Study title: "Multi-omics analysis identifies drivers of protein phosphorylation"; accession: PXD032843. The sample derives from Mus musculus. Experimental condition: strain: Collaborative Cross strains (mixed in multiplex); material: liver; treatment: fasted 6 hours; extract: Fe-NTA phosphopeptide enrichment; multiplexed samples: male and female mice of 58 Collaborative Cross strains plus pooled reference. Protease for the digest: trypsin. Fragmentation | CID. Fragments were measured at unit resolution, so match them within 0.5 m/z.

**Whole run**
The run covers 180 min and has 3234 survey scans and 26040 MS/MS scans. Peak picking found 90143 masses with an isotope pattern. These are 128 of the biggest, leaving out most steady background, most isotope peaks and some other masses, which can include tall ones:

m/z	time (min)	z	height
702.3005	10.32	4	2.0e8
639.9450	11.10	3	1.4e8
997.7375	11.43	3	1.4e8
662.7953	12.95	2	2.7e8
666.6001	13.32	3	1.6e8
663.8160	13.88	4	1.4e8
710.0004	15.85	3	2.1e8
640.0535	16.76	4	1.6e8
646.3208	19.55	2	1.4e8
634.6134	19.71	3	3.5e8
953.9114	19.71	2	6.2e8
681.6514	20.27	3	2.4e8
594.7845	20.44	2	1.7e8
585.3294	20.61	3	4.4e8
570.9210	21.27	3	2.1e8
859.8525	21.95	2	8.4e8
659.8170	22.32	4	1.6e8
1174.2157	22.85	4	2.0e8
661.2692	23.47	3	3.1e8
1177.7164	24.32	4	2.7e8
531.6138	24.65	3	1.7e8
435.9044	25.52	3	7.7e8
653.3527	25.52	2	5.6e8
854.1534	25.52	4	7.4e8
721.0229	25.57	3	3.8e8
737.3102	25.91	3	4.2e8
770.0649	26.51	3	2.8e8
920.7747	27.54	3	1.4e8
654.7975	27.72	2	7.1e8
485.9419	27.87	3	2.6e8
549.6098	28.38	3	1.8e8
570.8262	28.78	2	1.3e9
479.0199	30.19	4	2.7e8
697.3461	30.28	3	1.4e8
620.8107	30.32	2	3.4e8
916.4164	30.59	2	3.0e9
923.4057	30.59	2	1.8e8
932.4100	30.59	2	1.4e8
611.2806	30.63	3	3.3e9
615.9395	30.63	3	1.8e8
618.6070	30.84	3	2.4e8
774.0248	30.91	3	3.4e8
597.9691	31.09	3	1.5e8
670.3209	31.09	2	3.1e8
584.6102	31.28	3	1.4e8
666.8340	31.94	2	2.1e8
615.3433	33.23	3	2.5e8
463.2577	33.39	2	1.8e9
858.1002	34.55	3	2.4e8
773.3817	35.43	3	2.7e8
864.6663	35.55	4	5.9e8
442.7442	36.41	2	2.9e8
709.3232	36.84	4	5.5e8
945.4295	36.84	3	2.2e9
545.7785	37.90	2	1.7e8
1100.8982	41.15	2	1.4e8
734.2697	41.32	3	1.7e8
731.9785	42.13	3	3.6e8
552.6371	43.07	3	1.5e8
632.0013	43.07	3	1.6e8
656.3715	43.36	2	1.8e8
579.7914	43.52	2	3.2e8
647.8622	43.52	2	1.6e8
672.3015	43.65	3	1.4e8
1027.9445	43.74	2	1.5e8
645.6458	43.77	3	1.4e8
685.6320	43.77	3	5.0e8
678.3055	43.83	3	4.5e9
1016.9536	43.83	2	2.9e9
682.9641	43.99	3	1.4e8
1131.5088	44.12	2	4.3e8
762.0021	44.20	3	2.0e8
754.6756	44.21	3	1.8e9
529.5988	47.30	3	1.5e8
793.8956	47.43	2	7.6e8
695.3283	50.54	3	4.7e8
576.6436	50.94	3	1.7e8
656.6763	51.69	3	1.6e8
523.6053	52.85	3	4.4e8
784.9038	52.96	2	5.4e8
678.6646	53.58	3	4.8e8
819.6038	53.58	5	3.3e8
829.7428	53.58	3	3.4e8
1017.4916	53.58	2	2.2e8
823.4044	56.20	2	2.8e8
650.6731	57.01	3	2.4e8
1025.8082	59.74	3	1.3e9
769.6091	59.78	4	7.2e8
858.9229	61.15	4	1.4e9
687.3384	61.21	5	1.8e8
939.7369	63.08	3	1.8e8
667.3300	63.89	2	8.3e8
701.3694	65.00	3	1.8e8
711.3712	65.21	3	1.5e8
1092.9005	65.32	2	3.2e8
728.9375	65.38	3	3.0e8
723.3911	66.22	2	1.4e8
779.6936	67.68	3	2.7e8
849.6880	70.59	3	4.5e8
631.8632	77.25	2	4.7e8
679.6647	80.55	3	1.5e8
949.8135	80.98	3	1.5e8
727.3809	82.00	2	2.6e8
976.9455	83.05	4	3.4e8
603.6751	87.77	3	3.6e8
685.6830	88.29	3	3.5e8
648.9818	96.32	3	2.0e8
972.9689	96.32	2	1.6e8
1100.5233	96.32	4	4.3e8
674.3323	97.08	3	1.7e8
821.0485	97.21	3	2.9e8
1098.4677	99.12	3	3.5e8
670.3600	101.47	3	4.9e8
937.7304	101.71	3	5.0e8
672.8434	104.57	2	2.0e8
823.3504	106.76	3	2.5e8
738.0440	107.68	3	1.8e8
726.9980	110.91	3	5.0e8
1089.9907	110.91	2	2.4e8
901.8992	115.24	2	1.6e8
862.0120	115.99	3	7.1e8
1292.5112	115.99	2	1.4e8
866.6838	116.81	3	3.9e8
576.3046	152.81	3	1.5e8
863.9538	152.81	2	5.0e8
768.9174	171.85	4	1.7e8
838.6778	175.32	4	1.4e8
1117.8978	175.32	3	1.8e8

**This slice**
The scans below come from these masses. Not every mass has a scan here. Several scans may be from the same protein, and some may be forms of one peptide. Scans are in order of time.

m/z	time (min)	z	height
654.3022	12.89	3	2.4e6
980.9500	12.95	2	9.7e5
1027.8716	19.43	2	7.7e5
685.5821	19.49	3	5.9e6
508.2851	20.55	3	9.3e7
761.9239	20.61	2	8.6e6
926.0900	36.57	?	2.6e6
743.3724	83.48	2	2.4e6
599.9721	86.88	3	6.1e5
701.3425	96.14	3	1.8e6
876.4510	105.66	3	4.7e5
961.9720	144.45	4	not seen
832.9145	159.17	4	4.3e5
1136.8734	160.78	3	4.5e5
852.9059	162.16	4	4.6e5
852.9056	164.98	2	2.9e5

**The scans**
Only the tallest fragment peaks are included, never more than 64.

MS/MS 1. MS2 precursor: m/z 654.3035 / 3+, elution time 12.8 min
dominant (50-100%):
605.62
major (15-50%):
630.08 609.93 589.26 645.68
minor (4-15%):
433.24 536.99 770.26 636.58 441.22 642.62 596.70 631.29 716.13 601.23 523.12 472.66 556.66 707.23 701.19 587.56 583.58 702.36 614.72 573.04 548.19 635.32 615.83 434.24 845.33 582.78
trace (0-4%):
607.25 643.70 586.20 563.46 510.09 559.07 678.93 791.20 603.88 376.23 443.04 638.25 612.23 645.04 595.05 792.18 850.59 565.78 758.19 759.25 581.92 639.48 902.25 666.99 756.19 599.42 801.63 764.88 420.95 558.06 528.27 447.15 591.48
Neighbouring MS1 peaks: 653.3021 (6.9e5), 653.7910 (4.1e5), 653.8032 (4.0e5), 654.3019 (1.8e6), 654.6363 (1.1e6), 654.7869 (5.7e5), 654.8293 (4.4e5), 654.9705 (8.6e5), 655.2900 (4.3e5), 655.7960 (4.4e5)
Matched peaks:
376.23,y1 +K(tmt)
433.24,y2 +G
548.19,y3 +D
701.19,b5
845.33,b7 +GS
536.99,b10-H3PO4++
605.62,b11-H2O++ or y4
630.08,b4 or b12-H3PO4++
716.13,b14-H3PO4++ or y5-H2O
434.24,y2 13C
Proposed sequence: (tmt)-EEAAAGSGS(ph)TGEGDGK(tmt) (prob. 70%); else (tmt)-EEAAAGSGST(ph)GEGDGK(tmt) (prob. 20%); else (tmt)-EEAAAGS(ph)GSTGEGDGK(tmt) (prob. 10%)
From: 26S proteasome non-ATPase regulatory subunit 3 (Psmd3, P14685)

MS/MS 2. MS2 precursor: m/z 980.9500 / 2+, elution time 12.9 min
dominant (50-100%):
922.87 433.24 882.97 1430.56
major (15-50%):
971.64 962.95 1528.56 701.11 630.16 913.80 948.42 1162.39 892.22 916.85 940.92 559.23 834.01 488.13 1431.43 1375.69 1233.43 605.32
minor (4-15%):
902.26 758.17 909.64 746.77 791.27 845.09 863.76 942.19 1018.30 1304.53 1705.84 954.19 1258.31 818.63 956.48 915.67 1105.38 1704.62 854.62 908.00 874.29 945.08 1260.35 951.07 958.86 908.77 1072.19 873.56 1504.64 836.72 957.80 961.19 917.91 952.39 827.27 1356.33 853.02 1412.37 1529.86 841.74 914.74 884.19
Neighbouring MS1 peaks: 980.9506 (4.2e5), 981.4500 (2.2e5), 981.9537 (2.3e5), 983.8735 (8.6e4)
Matched peaks:
433.24,y2 +GK(tmt)
605.32,y4 +GD
791.27,y6 +GE
892.22,y7 +T
1260.35,y11
488.13,b2 +(tmt)-EE
559.23,b3 +A
630.16,b4 +A
701.11,b5 +A
758.17,b6 +G
845.09,b7 +S
902.26,b8 +G
1356.33,b12
1528.56,b14 +GD
961.19,y8-H3PO4
1018.30,y9-H3PO4
1105.38,y10-H3PO4
1162.39,y11-H3PO4
1233.43,y12-H3PO4
1304.53,y13-H3PO4
1375.69,y14-H3PO4
1504.64,y15-H3PO4
827.27,b7-H2O
1072.19,b10-H3PO4
1258.31,b12-H3PO4
1430.56,b14-H3PO4
874.29,y7-H2O or a8
971.64,prec-H2O++
1431.43,b14-H3PO4 13C
Proposed sequence: (tmt)-EEAAAGSGS(ph)TGEGDGK(tmt) (prob. 80%); else (tmt)-EEAAAGSGST(ph)GEGDGK(tmt) (prob. 15%)
From: 26S proteasome non-ATPase regulatory subunit 3 (Psmd3, P14685)

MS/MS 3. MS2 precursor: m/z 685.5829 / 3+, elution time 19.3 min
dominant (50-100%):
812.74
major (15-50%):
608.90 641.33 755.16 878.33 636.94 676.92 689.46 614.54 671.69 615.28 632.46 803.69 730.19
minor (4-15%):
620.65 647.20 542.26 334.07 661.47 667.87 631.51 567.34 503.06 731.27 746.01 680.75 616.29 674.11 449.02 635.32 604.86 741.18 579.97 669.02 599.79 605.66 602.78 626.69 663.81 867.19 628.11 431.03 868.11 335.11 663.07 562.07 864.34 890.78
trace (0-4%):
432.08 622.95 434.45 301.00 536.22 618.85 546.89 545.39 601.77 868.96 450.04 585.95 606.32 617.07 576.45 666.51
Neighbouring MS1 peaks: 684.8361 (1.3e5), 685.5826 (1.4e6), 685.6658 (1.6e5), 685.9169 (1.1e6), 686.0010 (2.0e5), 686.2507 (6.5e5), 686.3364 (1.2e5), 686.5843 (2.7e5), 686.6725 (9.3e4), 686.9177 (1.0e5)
Matched peaks:
301.00,y2 +S(ph)D
615.28,b4
730.19,b5 +D
503.06,b7++ +HH
567.34,b8++ +E
689.46,b10++ +ED
755.16,b11++ +M
812.74,b12++ +D
542.26,b12+++
878.33,b13++ +M
641.33,b14+++ +S(ph)
334.07,y3-H3PO4
614.54,y10-H3PO4++
671.69,y11-H3PO4++
746.01,b11-H2O++
608.90,b14-H3PO4+++
616.29,b4 13C
731.27,b5 13C
Proposed sequence: (tmt)-VNGDDHHEEDMDMS(ph)D (prob. 99%)
From: Serine and arginine-rich splicing factor 11 (Srsf11, E9Q6E5)

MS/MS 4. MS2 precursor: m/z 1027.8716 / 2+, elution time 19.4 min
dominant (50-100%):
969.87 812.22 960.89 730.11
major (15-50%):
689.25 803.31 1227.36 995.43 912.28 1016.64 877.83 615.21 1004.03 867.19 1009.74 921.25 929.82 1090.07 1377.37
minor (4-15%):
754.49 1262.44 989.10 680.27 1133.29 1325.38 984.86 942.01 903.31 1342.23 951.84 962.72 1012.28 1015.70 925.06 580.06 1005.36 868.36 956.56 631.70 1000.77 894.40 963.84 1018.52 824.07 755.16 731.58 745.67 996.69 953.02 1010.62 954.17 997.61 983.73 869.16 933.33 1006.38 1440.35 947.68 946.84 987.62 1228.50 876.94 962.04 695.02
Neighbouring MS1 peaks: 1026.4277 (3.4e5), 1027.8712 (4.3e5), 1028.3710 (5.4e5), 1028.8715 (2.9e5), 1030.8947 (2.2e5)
The same neutral mass as scan 3, in a different charge state and at about the same time. Shared peaks include scan 3's b4, b5, b10++ and b13++.
Matched peaks:
1325.38,y10
1440.35,y11 +D
615.21,b4
730.11,b5 +D
867.19,b6 +H
1133.29,b8 +HE
1262.44,b9 +E
1377.37,b10 +D
689.25,b10++
812.22,b12++ +MD
877.83,b13++ +M
580.06,y5-H3PO4
695.02,y6-H3PO4
824.07,y7-H3PO4
1090.07,y9-H3PO4
1227.36,y10-H3PO4
1342.23,y11-H3PO4
803.31,b12-H2O++
912.28,b14-H3PO4++
868.36,b6 13C
1228.50,y10-H3PO4 13C
Proposed sequence: (tmt)-VNGDDHHEEDMDMS(ph)D (prob. 99%)
From: Serine and arginine-rich splicing factor 11 (Srsf11, E9Q6E5)

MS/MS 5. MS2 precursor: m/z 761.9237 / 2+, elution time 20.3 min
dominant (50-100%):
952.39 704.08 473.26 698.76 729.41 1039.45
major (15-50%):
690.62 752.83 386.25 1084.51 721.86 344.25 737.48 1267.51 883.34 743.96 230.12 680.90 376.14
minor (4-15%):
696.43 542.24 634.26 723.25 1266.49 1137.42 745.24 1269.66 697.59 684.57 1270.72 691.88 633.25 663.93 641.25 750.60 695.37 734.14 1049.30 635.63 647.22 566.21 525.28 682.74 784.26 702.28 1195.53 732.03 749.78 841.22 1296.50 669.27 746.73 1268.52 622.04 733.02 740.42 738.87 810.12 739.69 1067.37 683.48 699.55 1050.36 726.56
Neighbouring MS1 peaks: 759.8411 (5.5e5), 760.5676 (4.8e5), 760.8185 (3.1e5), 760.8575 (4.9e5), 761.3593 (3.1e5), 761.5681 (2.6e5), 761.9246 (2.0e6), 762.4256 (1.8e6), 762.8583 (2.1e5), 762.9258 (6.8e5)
Matched peaks:
376.14,y1 +K(tmt)
473.26,y2 +P
1137.42,y8
386.25,b1 +(tmt)-R
784.26,b5
883.34,b6 +V
1050.36,b7 +S(ph)
542.24,y3-H3PO4
641.25,y4-H3PO4
1039.45,y8-H3PO4
566.21,b3-H2O
695.37,b4-H2O
952.39,b7-H3PO4
525.28,b8-H3PO4++
752.83,prec-H2O++
Proposed sequence: (tmt)-RPTEAVS(ph)PK(tmt) (prob. 95%)
From: Serine and arginine-rich splicing factor 11 (Srsf11, E9Q6E5)

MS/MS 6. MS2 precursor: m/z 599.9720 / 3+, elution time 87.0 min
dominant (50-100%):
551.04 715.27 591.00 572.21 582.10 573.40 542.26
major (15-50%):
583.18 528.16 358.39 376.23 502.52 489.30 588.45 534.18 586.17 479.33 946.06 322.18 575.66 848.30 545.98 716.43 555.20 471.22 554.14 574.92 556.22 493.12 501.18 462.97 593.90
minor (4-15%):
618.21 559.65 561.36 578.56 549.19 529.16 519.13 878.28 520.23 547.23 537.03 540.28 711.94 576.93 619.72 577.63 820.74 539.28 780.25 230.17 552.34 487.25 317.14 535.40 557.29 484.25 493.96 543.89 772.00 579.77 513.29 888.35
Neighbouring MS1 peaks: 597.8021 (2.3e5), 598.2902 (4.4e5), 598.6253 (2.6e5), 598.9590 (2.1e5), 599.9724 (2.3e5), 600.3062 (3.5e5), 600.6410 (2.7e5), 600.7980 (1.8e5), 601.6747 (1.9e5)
Matched peaks:
376.23,y1 +K(tmt)
489.30,y2 +I
618.21,y3 +E
715.27,y4 +P
542.26,b6++
591.00,b7++ +P
711.94,b9++ +EI
471.22,y2-H2O
848.30,b5-H3PO4
493.12,b6-H3PO4++
716.43,y4 13C
Proposed sequence: (tmt)-S(ph)FEC(cam)LHPEIK(tmt) (prob. 99%)
From: Complement factor I (Cfi, Q61129)

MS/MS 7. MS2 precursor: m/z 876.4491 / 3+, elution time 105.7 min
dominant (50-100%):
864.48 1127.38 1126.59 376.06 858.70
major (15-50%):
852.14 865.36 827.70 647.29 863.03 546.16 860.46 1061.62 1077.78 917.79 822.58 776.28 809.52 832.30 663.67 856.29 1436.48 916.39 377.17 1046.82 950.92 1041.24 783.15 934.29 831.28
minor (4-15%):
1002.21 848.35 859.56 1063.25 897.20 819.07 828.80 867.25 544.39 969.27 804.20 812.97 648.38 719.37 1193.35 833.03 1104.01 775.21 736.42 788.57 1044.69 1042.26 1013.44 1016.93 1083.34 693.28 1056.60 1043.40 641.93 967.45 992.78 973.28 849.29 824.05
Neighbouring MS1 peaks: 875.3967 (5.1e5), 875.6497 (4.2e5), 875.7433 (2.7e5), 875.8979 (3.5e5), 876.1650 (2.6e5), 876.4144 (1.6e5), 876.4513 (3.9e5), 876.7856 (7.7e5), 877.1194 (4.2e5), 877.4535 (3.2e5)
Matched peaks:
376.06,y1 +K(tmt)
546.16,y3 +GL
647.29,y4 +T
776.28,y5 +E
934.29,y7 +SA
693.28,b4
1063.25,b8
1041.24,b19++
1126.59,b21++ +GL
916.39,y7-H2O
992.78,b19-H3PO4++
377.17,y1 13C
648.38,y4 13C
Proposed sequence: (tmt)-QS(ph)PAGISLGSDISGNSAETGLK(tmt) (prob. 55%); else (tmt)-QSPAGISLGSDIS(ph)GNSAETGLK(tmt) (prob. 15%); else (tmt)-QSPAGISLGSDISGNS(ph)AETGLK(tmt) (prob. 15%); else something else (prob. 15%)
From: AP-4 complex subunit epsilon-1 (Ap4e1, Q80V94), if the peptide is right

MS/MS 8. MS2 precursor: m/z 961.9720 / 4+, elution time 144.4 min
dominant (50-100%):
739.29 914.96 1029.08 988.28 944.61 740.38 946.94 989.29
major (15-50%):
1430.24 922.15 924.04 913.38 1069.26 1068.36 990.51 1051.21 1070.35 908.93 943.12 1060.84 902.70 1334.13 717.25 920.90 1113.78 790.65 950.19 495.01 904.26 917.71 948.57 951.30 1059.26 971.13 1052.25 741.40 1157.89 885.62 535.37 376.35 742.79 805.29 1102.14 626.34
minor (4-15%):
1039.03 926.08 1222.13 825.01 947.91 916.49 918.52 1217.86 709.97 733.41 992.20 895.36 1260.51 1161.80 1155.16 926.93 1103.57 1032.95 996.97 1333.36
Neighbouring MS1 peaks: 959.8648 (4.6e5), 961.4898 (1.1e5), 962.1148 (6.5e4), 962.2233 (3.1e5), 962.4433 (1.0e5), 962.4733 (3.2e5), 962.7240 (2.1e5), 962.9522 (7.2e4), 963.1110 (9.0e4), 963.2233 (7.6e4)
Matched peaks:
376.35,y1 +K(tmt)
717.25,y4 +PED
988.28,y7 +PSS
626.34,b4
739.29,b5 +I
1260.51,b10
1157.89,b20++
895.36,b16-H3PO4++ or b15++
740.38,b5 13C
989.29,y7 13C
Proposed sequence: (tmt)-DLPAIPGVTS(ph)PTSDEPPMQASQSQLPSSPEDK(tmt) (prob. 25%); else (tmt)-DLPAIPGVTSPTSDEPPMQAS(ph)QSQLPSSPEDK(tmt) (prob. 10%); else (tmt)-DLPAIPGVTSPTSDEPPMQASQS(ph)QLPSSPEDK(tmt) (prob. 10%); else something else (prob. 55%)
From: Eukaryotic translation initiation factor 4E-binding protein 1 (Eif4ebp1, Q60876), if the peptide is right

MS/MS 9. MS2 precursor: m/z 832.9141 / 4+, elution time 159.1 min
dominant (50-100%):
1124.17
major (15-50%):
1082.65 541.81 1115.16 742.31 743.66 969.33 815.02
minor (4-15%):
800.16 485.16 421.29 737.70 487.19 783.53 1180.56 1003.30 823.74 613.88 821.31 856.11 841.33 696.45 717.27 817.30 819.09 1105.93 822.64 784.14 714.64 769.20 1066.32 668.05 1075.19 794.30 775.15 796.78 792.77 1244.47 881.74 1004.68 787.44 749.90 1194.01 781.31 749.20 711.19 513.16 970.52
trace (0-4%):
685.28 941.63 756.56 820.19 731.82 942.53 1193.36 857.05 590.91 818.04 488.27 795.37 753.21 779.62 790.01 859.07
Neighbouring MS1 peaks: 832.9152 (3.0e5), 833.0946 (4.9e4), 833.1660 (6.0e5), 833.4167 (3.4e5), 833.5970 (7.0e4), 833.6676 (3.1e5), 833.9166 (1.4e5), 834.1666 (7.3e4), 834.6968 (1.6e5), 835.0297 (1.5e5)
Matched peaks:
487.19,y5
668.05,y6 +T(ph)
769.20,y7 +T
856.11,y8 +S
1003.30,y9 +F
1124.17,y22++
1180.56,y23++ +L
1244.47,y24++ +Q
513.16,b3 +(tmt)-VAL
685.28,b5 +GD
742.31,b6 +G
421.29,b7++ +V
969.33,b8 +Q
1082.65,b9 +L
541.81,b9++
1115.16,y22-H2O++
485.16,a3 or b8++
488.27,y5 13C
857.05,y8 13C
970.52,b8 13C
Proposed sequence: (tmt)-VALGDGVQLPPGDYSTTPGGTLFSTT(ph)PGGTR (prob. 75%); else (tmt)-VALGDGVQLPPGDYSTTPGGTLFST(ph)TPGGTR (prob. 5%); else something else (prob. 20%)
From: Eukaryotic translation initiation factor 4E-binding protein 1 (Eif4ebp1, Q60876)

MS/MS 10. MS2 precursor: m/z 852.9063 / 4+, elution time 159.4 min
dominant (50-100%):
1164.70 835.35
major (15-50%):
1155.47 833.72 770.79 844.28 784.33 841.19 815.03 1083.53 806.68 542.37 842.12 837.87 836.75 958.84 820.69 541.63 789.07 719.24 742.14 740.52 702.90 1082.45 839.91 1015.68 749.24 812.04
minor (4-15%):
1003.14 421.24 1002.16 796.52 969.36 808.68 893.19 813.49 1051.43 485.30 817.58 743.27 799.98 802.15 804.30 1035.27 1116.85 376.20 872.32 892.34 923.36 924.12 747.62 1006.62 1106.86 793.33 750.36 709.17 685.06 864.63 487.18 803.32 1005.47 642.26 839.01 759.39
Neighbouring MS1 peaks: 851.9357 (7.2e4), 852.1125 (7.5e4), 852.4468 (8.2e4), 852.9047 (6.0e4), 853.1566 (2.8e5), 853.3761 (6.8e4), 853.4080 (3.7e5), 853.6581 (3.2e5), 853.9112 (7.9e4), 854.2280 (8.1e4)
Matched peaks:
487.18,y5
1083.53,y9
742.14,b6
841.19,b7 +V
969.36,b8 +Q
1082.45,b9 +L
Proposed sequence: (tmt)-VALGDGVQLPPGDYSTTPGGTLFST(ph)T(ph)PGGTR (prob. 20%); else (tmt)-VALGDGVQLPPGDYSTTPGGTLFS(ph)TT(ph)PGGTR (prob. 15%); else (tmt)-VALGDGVQLPPGDYSTT(ph)PGGTLFSTT(ph)PGGTR (prob. 15%); else (tmt)-VALGDGVQLPPGDYS(ph)TTPGGTLFSTT(ph)PGGTR (prob. 5%); else something else (prob. 45%)
From: Eukaryotic translation initiation factor 4E-binding protein 1 (Eif4ebp1, Q60876), if the peptide is right

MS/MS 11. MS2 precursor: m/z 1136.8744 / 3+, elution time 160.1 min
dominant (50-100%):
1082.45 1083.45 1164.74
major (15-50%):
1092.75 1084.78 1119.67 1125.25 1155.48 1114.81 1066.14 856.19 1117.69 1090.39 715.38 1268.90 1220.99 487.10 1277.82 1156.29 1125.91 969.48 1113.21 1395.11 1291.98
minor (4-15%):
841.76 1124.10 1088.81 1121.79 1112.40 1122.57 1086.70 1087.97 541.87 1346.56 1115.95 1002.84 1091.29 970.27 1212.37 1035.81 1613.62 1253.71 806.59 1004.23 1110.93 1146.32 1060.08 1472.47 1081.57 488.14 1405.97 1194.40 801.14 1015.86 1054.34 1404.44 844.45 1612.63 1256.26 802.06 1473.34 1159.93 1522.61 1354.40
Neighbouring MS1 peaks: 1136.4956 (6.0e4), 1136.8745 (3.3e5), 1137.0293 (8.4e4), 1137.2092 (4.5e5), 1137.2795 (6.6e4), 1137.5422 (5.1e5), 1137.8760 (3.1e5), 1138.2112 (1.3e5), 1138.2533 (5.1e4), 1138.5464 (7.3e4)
Matched peaks:
487.10,y5
856.19,y8 +STT(ph)
1220.99,y23++
969.48,b8
1082.45,b9 +L
1119.67,y11-H3PO4
1612.63,y16-H3PO4
1194.40,b22-H2O++
Proposed sequence: (tmt)-VALGDGVQLPPGDYSTT(ph)PGGTLFSTT(ph)PGGTR (prob. 25%); else (tmt)-VALGDGVQLPPGDYSTT(ph)PGGTLFS(ph)TTPGGTR (prob. 10%); else (tmt)-VALGDGVQLPPGDYSTTPGGTLFS(ph)TT(ph)PGGTR (prob. 10%); else (tmt)-VALGDGVQLPPGDYSTT(ph)PGGTLFST(ph)TPGGTR (prob. 5%); else something else (prob. 50%)
From: Eukaryotic translation initiation factor 4E-binding protein 1 (Eif4ebp1, Q60876), if the peptide is right

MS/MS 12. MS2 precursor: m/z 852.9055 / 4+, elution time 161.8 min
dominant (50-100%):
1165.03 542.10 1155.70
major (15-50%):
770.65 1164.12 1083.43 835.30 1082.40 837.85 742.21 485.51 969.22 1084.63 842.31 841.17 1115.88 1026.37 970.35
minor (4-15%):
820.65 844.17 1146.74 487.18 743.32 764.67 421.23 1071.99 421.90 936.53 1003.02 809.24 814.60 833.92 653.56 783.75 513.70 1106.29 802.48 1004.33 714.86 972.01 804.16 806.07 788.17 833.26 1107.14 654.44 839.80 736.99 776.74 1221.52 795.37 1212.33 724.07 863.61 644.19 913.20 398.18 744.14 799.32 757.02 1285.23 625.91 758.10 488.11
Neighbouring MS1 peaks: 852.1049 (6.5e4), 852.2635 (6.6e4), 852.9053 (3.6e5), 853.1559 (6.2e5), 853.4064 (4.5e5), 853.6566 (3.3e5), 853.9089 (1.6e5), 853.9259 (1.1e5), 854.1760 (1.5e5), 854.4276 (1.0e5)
Matched peaks:
487.18,y5
1083.43,y9
1164.12,y22++
742.21,b6
969.22,b8 +VQ
1082.40,b9 +L
1285.23,y25-H3PO4++
488.11,y5 13C
743.32,b6 13C
970.35,b8 13C
1084.63,y9 13C
Proposed sequence: (tmt)-VALGDGVQLPPGDYSTTPGGTLFS(ph)TT(ph)PGGTR (prob. 35%); else (tmt)-VALGDGVQLPPGDYSTTPGGTLFST(ph)T(ph)PGGTR (prob. 15%); else (tmt)-VALGDGVQLPPGDYSTT(ph)PGGTLFSTT(ph)PGGTR (prob. 10%); else (tmt)-VALGDGVQLPPGDYSTTPGGTLFS(ph)T(ph)TPGGTR (prob. 5%); else something else (prob. 35%)
From: Eukaryotic translation initiation factor 4E-binding protein 1 (Eif4ebp1, Q60876), if the peptide is right

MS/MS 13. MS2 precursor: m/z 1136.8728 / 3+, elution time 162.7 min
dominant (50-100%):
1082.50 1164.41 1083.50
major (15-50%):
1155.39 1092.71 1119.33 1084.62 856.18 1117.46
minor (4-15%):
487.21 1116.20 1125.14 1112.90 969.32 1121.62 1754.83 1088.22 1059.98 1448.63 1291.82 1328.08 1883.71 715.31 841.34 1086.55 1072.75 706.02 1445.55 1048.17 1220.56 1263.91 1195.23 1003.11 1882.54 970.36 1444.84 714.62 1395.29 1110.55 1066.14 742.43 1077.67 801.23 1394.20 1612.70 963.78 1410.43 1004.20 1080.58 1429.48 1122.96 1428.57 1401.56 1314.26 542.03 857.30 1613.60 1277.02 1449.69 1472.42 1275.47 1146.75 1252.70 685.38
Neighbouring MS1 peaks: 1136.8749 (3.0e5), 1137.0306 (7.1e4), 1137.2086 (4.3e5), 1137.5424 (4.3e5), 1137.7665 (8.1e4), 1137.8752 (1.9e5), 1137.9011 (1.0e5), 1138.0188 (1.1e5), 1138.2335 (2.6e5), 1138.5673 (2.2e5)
Matched peaks:
487.21,y5
856.18,y8 +STT(ph)
1116.20,y10 +LF
1428.57,y14
714.62,y14++
1164.41,y22++
1220.56,y23++ +L
685.38,b5
742.43,b6 +G
841.34,b7 +V
969.32,b8 +Q
1082.50,b9 +L
1277.02,b23++
1119.33,y11-H3PO4
1410.43,y14-H2O
1612.70,y16-H3PO4
1275.47,y24-H2O++
1155.39,y22-NH3++ or y22-H2O++
1448.63,b13 or y28++
857.30,y8 13C
970.36,b8 13C
1083.50,b9 13C
1429.48,y14 13C
1613.60,y16-H3PO4 13C
Proposed sequence: (tmt)-VALGDGVQLPPGDYSTT(ph)PGGTLFSTT(ph)PGGTR (prob. 35%); else (tmt)-VALGDGVQLPPGDYS(ph)TTPGGTLFSTT(ph)PGGTR (prob. 15%); else (tmt)-VALGDGVQLPPGDYSTT(ph)PGGTLFS(ph)TTPGGTR (prob. 10%); else (tmt)-VALGDGVQLPPGDYST(ph)TPGGTLFSTT(ph)PGGTR (prob. 5%); else something else (prob. 35%)
From: Eukaryotic translation initiation factor 4E-binding protein 1 (Eif4ebp1, Q60876), if the peptide is right

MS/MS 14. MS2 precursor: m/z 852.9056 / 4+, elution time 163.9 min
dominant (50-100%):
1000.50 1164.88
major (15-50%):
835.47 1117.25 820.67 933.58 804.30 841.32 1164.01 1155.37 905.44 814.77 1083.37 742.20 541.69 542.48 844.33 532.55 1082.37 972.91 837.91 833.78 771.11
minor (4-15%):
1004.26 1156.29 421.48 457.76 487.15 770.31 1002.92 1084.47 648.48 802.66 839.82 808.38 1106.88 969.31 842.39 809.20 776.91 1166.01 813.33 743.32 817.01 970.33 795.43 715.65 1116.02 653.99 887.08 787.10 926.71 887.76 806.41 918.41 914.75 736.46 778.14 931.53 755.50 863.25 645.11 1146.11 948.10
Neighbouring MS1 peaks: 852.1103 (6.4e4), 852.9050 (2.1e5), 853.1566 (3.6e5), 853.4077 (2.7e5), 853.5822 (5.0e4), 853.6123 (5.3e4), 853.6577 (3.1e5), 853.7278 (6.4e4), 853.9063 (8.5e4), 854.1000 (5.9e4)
Matched peaks:
487.15,y5
1083.37,y9
742.20,b6
841.32,b7 +V
969.31,b8 +Q
1082.37,b9 +L
1164.01,y22++ or b22++
743.32,b6 13C
842.39,b7 13C
1084.47,y9 13C
Proposed sequence: (tmt)-VALGDGVQLPPGDYSTTPGGTLFS(ph)TT(ph)PGGTR (prob. 30%); else (tmt)-VALGDGVQLPPGDYSTTPGGTLFST(ph)T(ph)PGGTR (prob. 20%); else (tmt)-VALGDGVQLPPGDYSTT(ph)PGGTLFSTT(ph)PGGTR (prob. 10%); else something else (prob. 40%)
From: Eukaryotic translation initiation factor 4E-binding protein 1 (Eif4ebp1, Q60876), if the peptide is right

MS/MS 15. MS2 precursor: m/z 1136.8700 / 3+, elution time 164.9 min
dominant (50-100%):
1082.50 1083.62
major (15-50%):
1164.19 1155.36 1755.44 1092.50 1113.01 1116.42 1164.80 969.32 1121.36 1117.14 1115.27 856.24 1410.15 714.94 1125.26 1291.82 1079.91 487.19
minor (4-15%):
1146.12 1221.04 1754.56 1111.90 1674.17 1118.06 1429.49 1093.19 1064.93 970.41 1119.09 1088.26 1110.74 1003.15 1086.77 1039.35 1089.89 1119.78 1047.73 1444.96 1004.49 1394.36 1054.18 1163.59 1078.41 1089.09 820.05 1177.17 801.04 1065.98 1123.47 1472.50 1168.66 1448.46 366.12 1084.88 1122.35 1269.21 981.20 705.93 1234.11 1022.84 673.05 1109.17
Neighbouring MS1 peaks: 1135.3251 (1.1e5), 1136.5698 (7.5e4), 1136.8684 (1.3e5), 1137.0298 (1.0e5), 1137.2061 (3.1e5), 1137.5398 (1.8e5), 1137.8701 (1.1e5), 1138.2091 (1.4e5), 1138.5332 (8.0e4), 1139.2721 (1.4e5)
Matched peaks:
487.19,y5
856.24,y8 +STT(ph)
1116.42,y10 +LF
714.94,y14++
981.20,y18++
1115.27,y21++ +PGD
1164.19,y22++ +P
1448.46,y28++
969.32,b8
1082.50,b9 +L
1039.35,b18++
1047.73,b20-H3PO4++
1155.36,y22-H2O++ or y22-NH3++
970.41,b8 13C
Proposed sequence: (tmt)-VALGDGVQLPPGDYSTT(ph)PGGTLFSTT(ph)PGGTR (prob. 25%); else (tmt)-VALGDGVQLPPGDYS(ph)TTPGGTLFSTT(ph)PGGTR (prob. 15%); else (tmt)-VALGDGVQLPPGDYSTT(ph)PGGTLFS(ph)TTPGGTR (prob. 10%); else (tmt)-VALGDGVQLPPGDYST(ph)TPGGTLFSTT(ph)PGGTR (prob. 10%); else something else (prob. 40%)
From: Eukaryotic translation initiation factor 4E-binding protein 1 (Eif4ebp1, Q60876), if the peptide is right

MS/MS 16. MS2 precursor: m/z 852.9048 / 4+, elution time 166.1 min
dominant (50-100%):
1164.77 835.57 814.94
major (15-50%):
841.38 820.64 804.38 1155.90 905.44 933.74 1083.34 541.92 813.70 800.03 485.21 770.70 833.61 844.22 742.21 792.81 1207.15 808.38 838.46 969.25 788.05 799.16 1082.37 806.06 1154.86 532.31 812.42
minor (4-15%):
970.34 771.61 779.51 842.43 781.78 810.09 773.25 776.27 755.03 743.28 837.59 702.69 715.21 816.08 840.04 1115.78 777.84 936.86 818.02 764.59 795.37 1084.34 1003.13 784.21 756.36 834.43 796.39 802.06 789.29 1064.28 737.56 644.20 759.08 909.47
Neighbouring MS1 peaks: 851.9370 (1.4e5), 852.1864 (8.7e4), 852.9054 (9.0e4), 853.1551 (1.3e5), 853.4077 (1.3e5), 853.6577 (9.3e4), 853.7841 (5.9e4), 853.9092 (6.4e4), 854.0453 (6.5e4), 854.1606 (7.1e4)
Matched peaks:
1003.13,y9
742.21,b6
841.38,b7 +V
969.25,b8 +Q
1082.37,b9 +L
485.21,a3 or b8++
743.28,b6 13C
842.43,b7 13C
Proposed sequence: (tmt)-VALGDGVQLPPGDYSTT(ph)PGGTLFSTT(ph)PGGTR (prob. 25%); else (tmt)-VALGDGVQLPPGDYSTTPGGTLFS(ph)TT(ph)PGGTR (prob. 5%); else (tmt)-VALGDGVQLPPGDYSTTPGGT(ph)LFSTT(ph)PGGTR (prob. 5%); else (tmt)-VALGDGVQLPPGDYSTTPGGTLFSTT(ph)PGGT(ph)R (prob. 5%); else something else (prob. 60%)
From: Eukaryotic translation initiation factor 4E-binding protein 1 (Eif4ebp1, Q60876), if the peptide is right

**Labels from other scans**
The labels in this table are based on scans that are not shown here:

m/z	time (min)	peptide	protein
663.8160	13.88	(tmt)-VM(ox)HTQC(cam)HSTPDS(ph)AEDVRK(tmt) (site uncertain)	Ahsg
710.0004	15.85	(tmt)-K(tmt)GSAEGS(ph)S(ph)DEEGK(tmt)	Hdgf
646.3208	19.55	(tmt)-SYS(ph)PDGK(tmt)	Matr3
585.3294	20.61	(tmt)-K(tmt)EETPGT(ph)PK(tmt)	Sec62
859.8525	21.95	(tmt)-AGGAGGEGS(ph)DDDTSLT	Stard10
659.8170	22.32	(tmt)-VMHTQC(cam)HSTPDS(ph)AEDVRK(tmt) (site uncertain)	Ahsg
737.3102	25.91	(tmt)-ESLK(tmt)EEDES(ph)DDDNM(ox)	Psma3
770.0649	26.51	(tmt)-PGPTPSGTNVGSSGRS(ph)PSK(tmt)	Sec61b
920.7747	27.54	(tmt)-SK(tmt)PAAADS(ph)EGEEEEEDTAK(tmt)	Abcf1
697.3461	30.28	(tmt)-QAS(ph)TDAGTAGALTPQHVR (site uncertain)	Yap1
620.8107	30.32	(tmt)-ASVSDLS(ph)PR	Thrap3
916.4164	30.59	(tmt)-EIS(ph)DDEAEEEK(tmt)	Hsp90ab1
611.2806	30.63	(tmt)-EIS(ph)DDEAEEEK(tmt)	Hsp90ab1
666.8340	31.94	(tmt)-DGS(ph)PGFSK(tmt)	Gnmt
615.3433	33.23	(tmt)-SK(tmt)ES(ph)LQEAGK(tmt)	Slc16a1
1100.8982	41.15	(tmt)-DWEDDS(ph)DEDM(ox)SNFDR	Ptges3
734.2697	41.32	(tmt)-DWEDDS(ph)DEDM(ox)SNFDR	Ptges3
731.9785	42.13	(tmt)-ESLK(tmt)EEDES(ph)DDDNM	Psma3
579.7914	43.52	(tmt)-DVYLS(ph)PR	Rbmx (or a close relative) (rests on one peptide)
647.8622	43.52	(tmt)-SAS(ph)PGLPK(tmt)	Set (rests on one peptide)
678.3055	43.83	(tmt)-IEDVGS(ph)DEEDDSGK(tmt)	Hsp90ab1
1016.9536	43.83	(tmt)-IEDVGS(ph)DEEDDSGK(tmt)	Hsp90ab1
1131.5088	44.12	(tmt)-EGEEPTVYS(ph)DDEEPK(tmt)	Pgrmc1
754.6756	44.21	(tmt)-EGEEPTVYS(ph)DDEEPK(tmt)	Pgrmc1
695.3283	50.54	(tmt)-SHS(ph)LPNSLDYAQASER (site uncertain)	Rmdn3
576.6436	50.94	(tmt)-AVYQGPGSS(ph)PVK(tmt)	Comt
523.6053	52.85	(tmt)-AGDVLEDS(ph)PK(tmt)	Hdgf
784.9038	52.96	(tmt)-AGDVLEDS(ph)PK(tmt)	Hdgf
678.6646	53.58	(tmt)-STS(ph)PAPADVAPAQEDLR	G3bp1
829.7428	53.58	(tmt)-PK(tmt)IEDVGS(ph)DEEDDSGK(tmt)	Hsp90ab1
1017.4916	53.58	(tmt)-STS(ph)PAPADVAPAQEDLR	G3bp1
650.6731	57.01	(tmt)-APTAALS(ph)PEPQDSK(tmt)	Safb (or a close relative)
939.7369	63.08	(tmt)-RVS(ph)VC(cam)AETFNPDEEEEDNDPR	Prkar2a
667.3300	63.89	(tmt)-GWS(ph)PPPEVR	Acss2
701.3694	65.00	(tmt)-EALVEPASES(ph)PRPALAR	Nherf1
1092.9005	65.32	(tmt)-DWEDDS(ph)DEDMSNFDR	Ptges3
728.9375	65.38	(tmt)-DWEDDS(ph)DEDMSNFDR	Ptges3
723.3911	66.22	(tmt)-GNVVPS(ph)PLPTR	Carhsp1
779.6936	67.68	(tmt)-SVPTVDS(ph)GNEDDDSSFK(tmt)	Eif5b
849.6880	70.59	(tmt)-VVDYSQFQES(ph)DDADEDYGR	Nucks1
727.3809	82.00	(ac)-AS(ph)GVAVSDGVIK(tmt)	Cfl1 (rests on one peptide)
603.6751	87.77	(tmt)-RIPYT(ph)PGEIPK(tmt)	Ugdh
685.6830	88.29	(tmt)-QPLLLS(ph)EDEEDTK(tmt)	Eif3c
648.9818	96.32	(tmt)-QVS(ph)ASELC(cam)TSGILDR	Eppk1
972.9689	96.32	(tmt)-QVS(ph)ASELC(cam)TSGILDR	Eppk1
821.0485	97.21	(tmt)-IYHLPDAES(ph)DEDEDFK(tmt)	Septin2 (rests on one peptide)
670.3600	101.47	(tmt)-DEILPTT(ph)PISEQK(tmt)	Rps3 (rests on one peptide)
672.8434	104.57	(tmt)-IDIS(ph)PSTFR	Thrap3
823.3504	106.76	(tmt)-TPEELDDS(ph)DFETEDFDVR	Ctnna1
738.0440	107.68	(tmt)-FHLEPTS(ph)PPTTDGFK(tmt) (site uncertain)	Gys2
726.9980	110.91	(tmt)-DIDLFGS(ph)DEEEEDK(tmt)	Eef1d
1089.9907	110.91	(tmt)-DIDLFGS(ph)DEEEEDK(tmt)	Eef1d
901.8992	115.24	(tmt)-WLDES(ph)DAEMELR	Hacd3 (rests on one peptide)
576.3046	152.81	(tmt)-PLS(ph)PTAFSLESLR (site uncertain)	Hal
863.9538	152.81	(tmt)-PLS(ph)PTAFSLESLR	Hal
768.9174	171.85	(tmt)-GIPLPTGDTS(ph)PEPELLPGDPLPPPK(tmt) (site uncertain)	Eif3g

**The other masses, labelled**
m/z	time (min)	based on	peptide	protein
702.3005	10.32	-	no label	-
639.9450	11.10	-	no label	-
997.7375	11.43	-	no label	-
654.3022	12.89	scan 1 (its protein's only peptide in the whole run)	(tmt)-EEAAAGSGS(ph)TGEGDGK(tmt) (site uncertain)	Psmd3 (rests on one peptide)
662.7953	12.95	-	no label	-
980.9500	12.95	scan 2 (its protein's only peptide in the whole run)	(tmt)-EEAAAGSGS(ph)TGEGDGK(tmt) (site uncertain)	Psmd3 (rests on one peptide)
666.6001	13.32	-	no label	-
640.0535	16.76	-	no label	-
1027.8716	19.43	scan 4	(tmt)-VNGDDHHEEDMDMS(ph)D	Srsf11
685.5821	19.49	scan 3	(tmt)-VNGDDHHEEDMDMS(ph)D	Srsf11
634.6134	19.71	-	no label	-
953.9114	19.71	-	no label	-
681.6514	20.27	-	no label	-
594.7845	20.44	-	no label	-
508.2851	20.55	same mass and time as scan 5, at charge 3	(tmt)-RPTEAVS(ph)PK(tmt)	Srsf11
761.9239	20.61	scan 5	(tmt)-RPTEAVS(ph)PK(tmt)	Srsf11
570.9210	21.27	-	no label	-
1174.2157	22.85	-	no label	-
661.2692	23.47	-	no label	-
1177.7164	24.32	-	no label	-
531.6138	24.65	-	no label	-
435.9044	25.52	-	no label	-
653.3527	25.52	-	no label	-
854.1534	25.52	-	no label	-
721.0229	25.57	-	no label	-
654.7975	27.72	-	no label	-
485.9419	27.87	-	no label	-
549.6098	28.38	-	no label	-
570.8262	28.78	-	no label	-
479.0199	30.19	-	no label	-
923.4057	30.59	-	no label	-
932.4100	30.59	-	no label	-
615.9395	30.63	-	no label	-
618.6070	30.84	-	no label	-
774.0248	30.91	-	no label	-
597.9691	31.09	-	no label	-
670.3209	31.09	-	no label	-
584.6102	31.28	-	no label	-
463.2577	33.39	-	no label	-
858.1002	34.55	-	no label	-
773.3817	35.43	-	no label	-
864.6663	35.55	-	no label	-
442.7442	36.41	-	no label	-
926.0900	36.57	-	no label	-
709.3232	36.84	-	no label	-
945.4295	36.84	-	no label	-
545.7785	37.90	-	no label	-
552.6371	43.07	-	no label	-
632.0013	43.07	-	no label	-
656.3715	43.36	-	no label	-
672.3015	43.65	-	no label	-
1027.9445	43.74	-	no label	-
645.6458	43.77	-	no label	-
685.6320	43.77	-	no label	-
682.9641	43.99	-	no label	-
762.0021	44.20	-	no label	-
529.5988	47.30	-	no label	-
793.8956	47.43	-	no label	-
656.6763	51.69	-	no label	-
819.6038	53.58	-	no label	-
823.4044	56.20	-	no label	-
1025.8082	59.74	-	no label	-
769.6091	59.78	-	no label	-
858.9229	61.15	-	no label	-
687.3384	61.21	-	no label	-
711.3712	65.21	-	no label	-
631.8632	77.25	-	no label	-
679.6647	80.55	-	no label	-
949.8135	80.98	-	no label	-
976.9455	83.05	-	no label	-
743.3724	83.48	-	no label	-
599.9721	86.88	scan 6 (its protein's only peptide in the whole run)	(tmt)-S(ph)FEC(cam)LHPEIK(tmt)	Cfi (rests on one peptide)
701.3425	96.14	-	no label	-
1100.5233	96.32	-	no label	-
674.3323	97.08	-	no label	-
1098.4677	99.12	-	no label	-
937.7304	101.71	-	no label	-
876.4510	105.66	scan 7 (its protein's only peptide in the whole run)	(tmt)-QS(ph)PAGISLGSDISGNSAETGLK(tmt) (uncertain)	Ap4e1, if the peptide is right (rests on one peptide)
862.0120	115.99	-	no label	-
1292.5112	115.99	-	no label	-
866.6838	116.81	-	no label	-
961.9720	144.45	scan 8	(tmt)-DLPAIPGVTS(ph)PTSDEPPMQASQSQLPSSPEDK(tmt) (only a guess)	Eif4ebp1, if the peptide is right
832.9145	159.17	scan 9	(tmt)-VALGDGVQLPPGDYSTTPGGTLFSTT(ph)PGGTR (site uncertain)	Eif4ebp1
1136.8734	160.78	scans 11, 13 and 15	(tmt)-VALGDGVQLPPGDYSTT(ph)PGGTLFSTT(ph)PGGTR (only a guess)	Eif4ebp1, if the peptide is right
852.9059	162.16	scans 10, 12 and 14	(tmt)-VALGDGVQLPPGDYSTTPGGTLFS(ph)TT(ph)PGGTR (only a guess)	Eif4ebp1, if the peptide is right
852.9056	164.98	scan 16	(tmt)-VALGDGVQLPPGDYSTT(ph)PGGTLFSTT(ph)PGGTR (only a guess)	Eif4ebp1, if the peptide is right
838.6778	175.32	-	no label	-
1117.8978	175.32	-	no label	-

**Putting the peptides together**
- Scans 3, 4 and 5: 2 peptides of Serine and arginine-rich splicing factor 11 (Srsf11, E9Q6E5). These scans cover residues 471-479 and 497-511 of its 511 residues.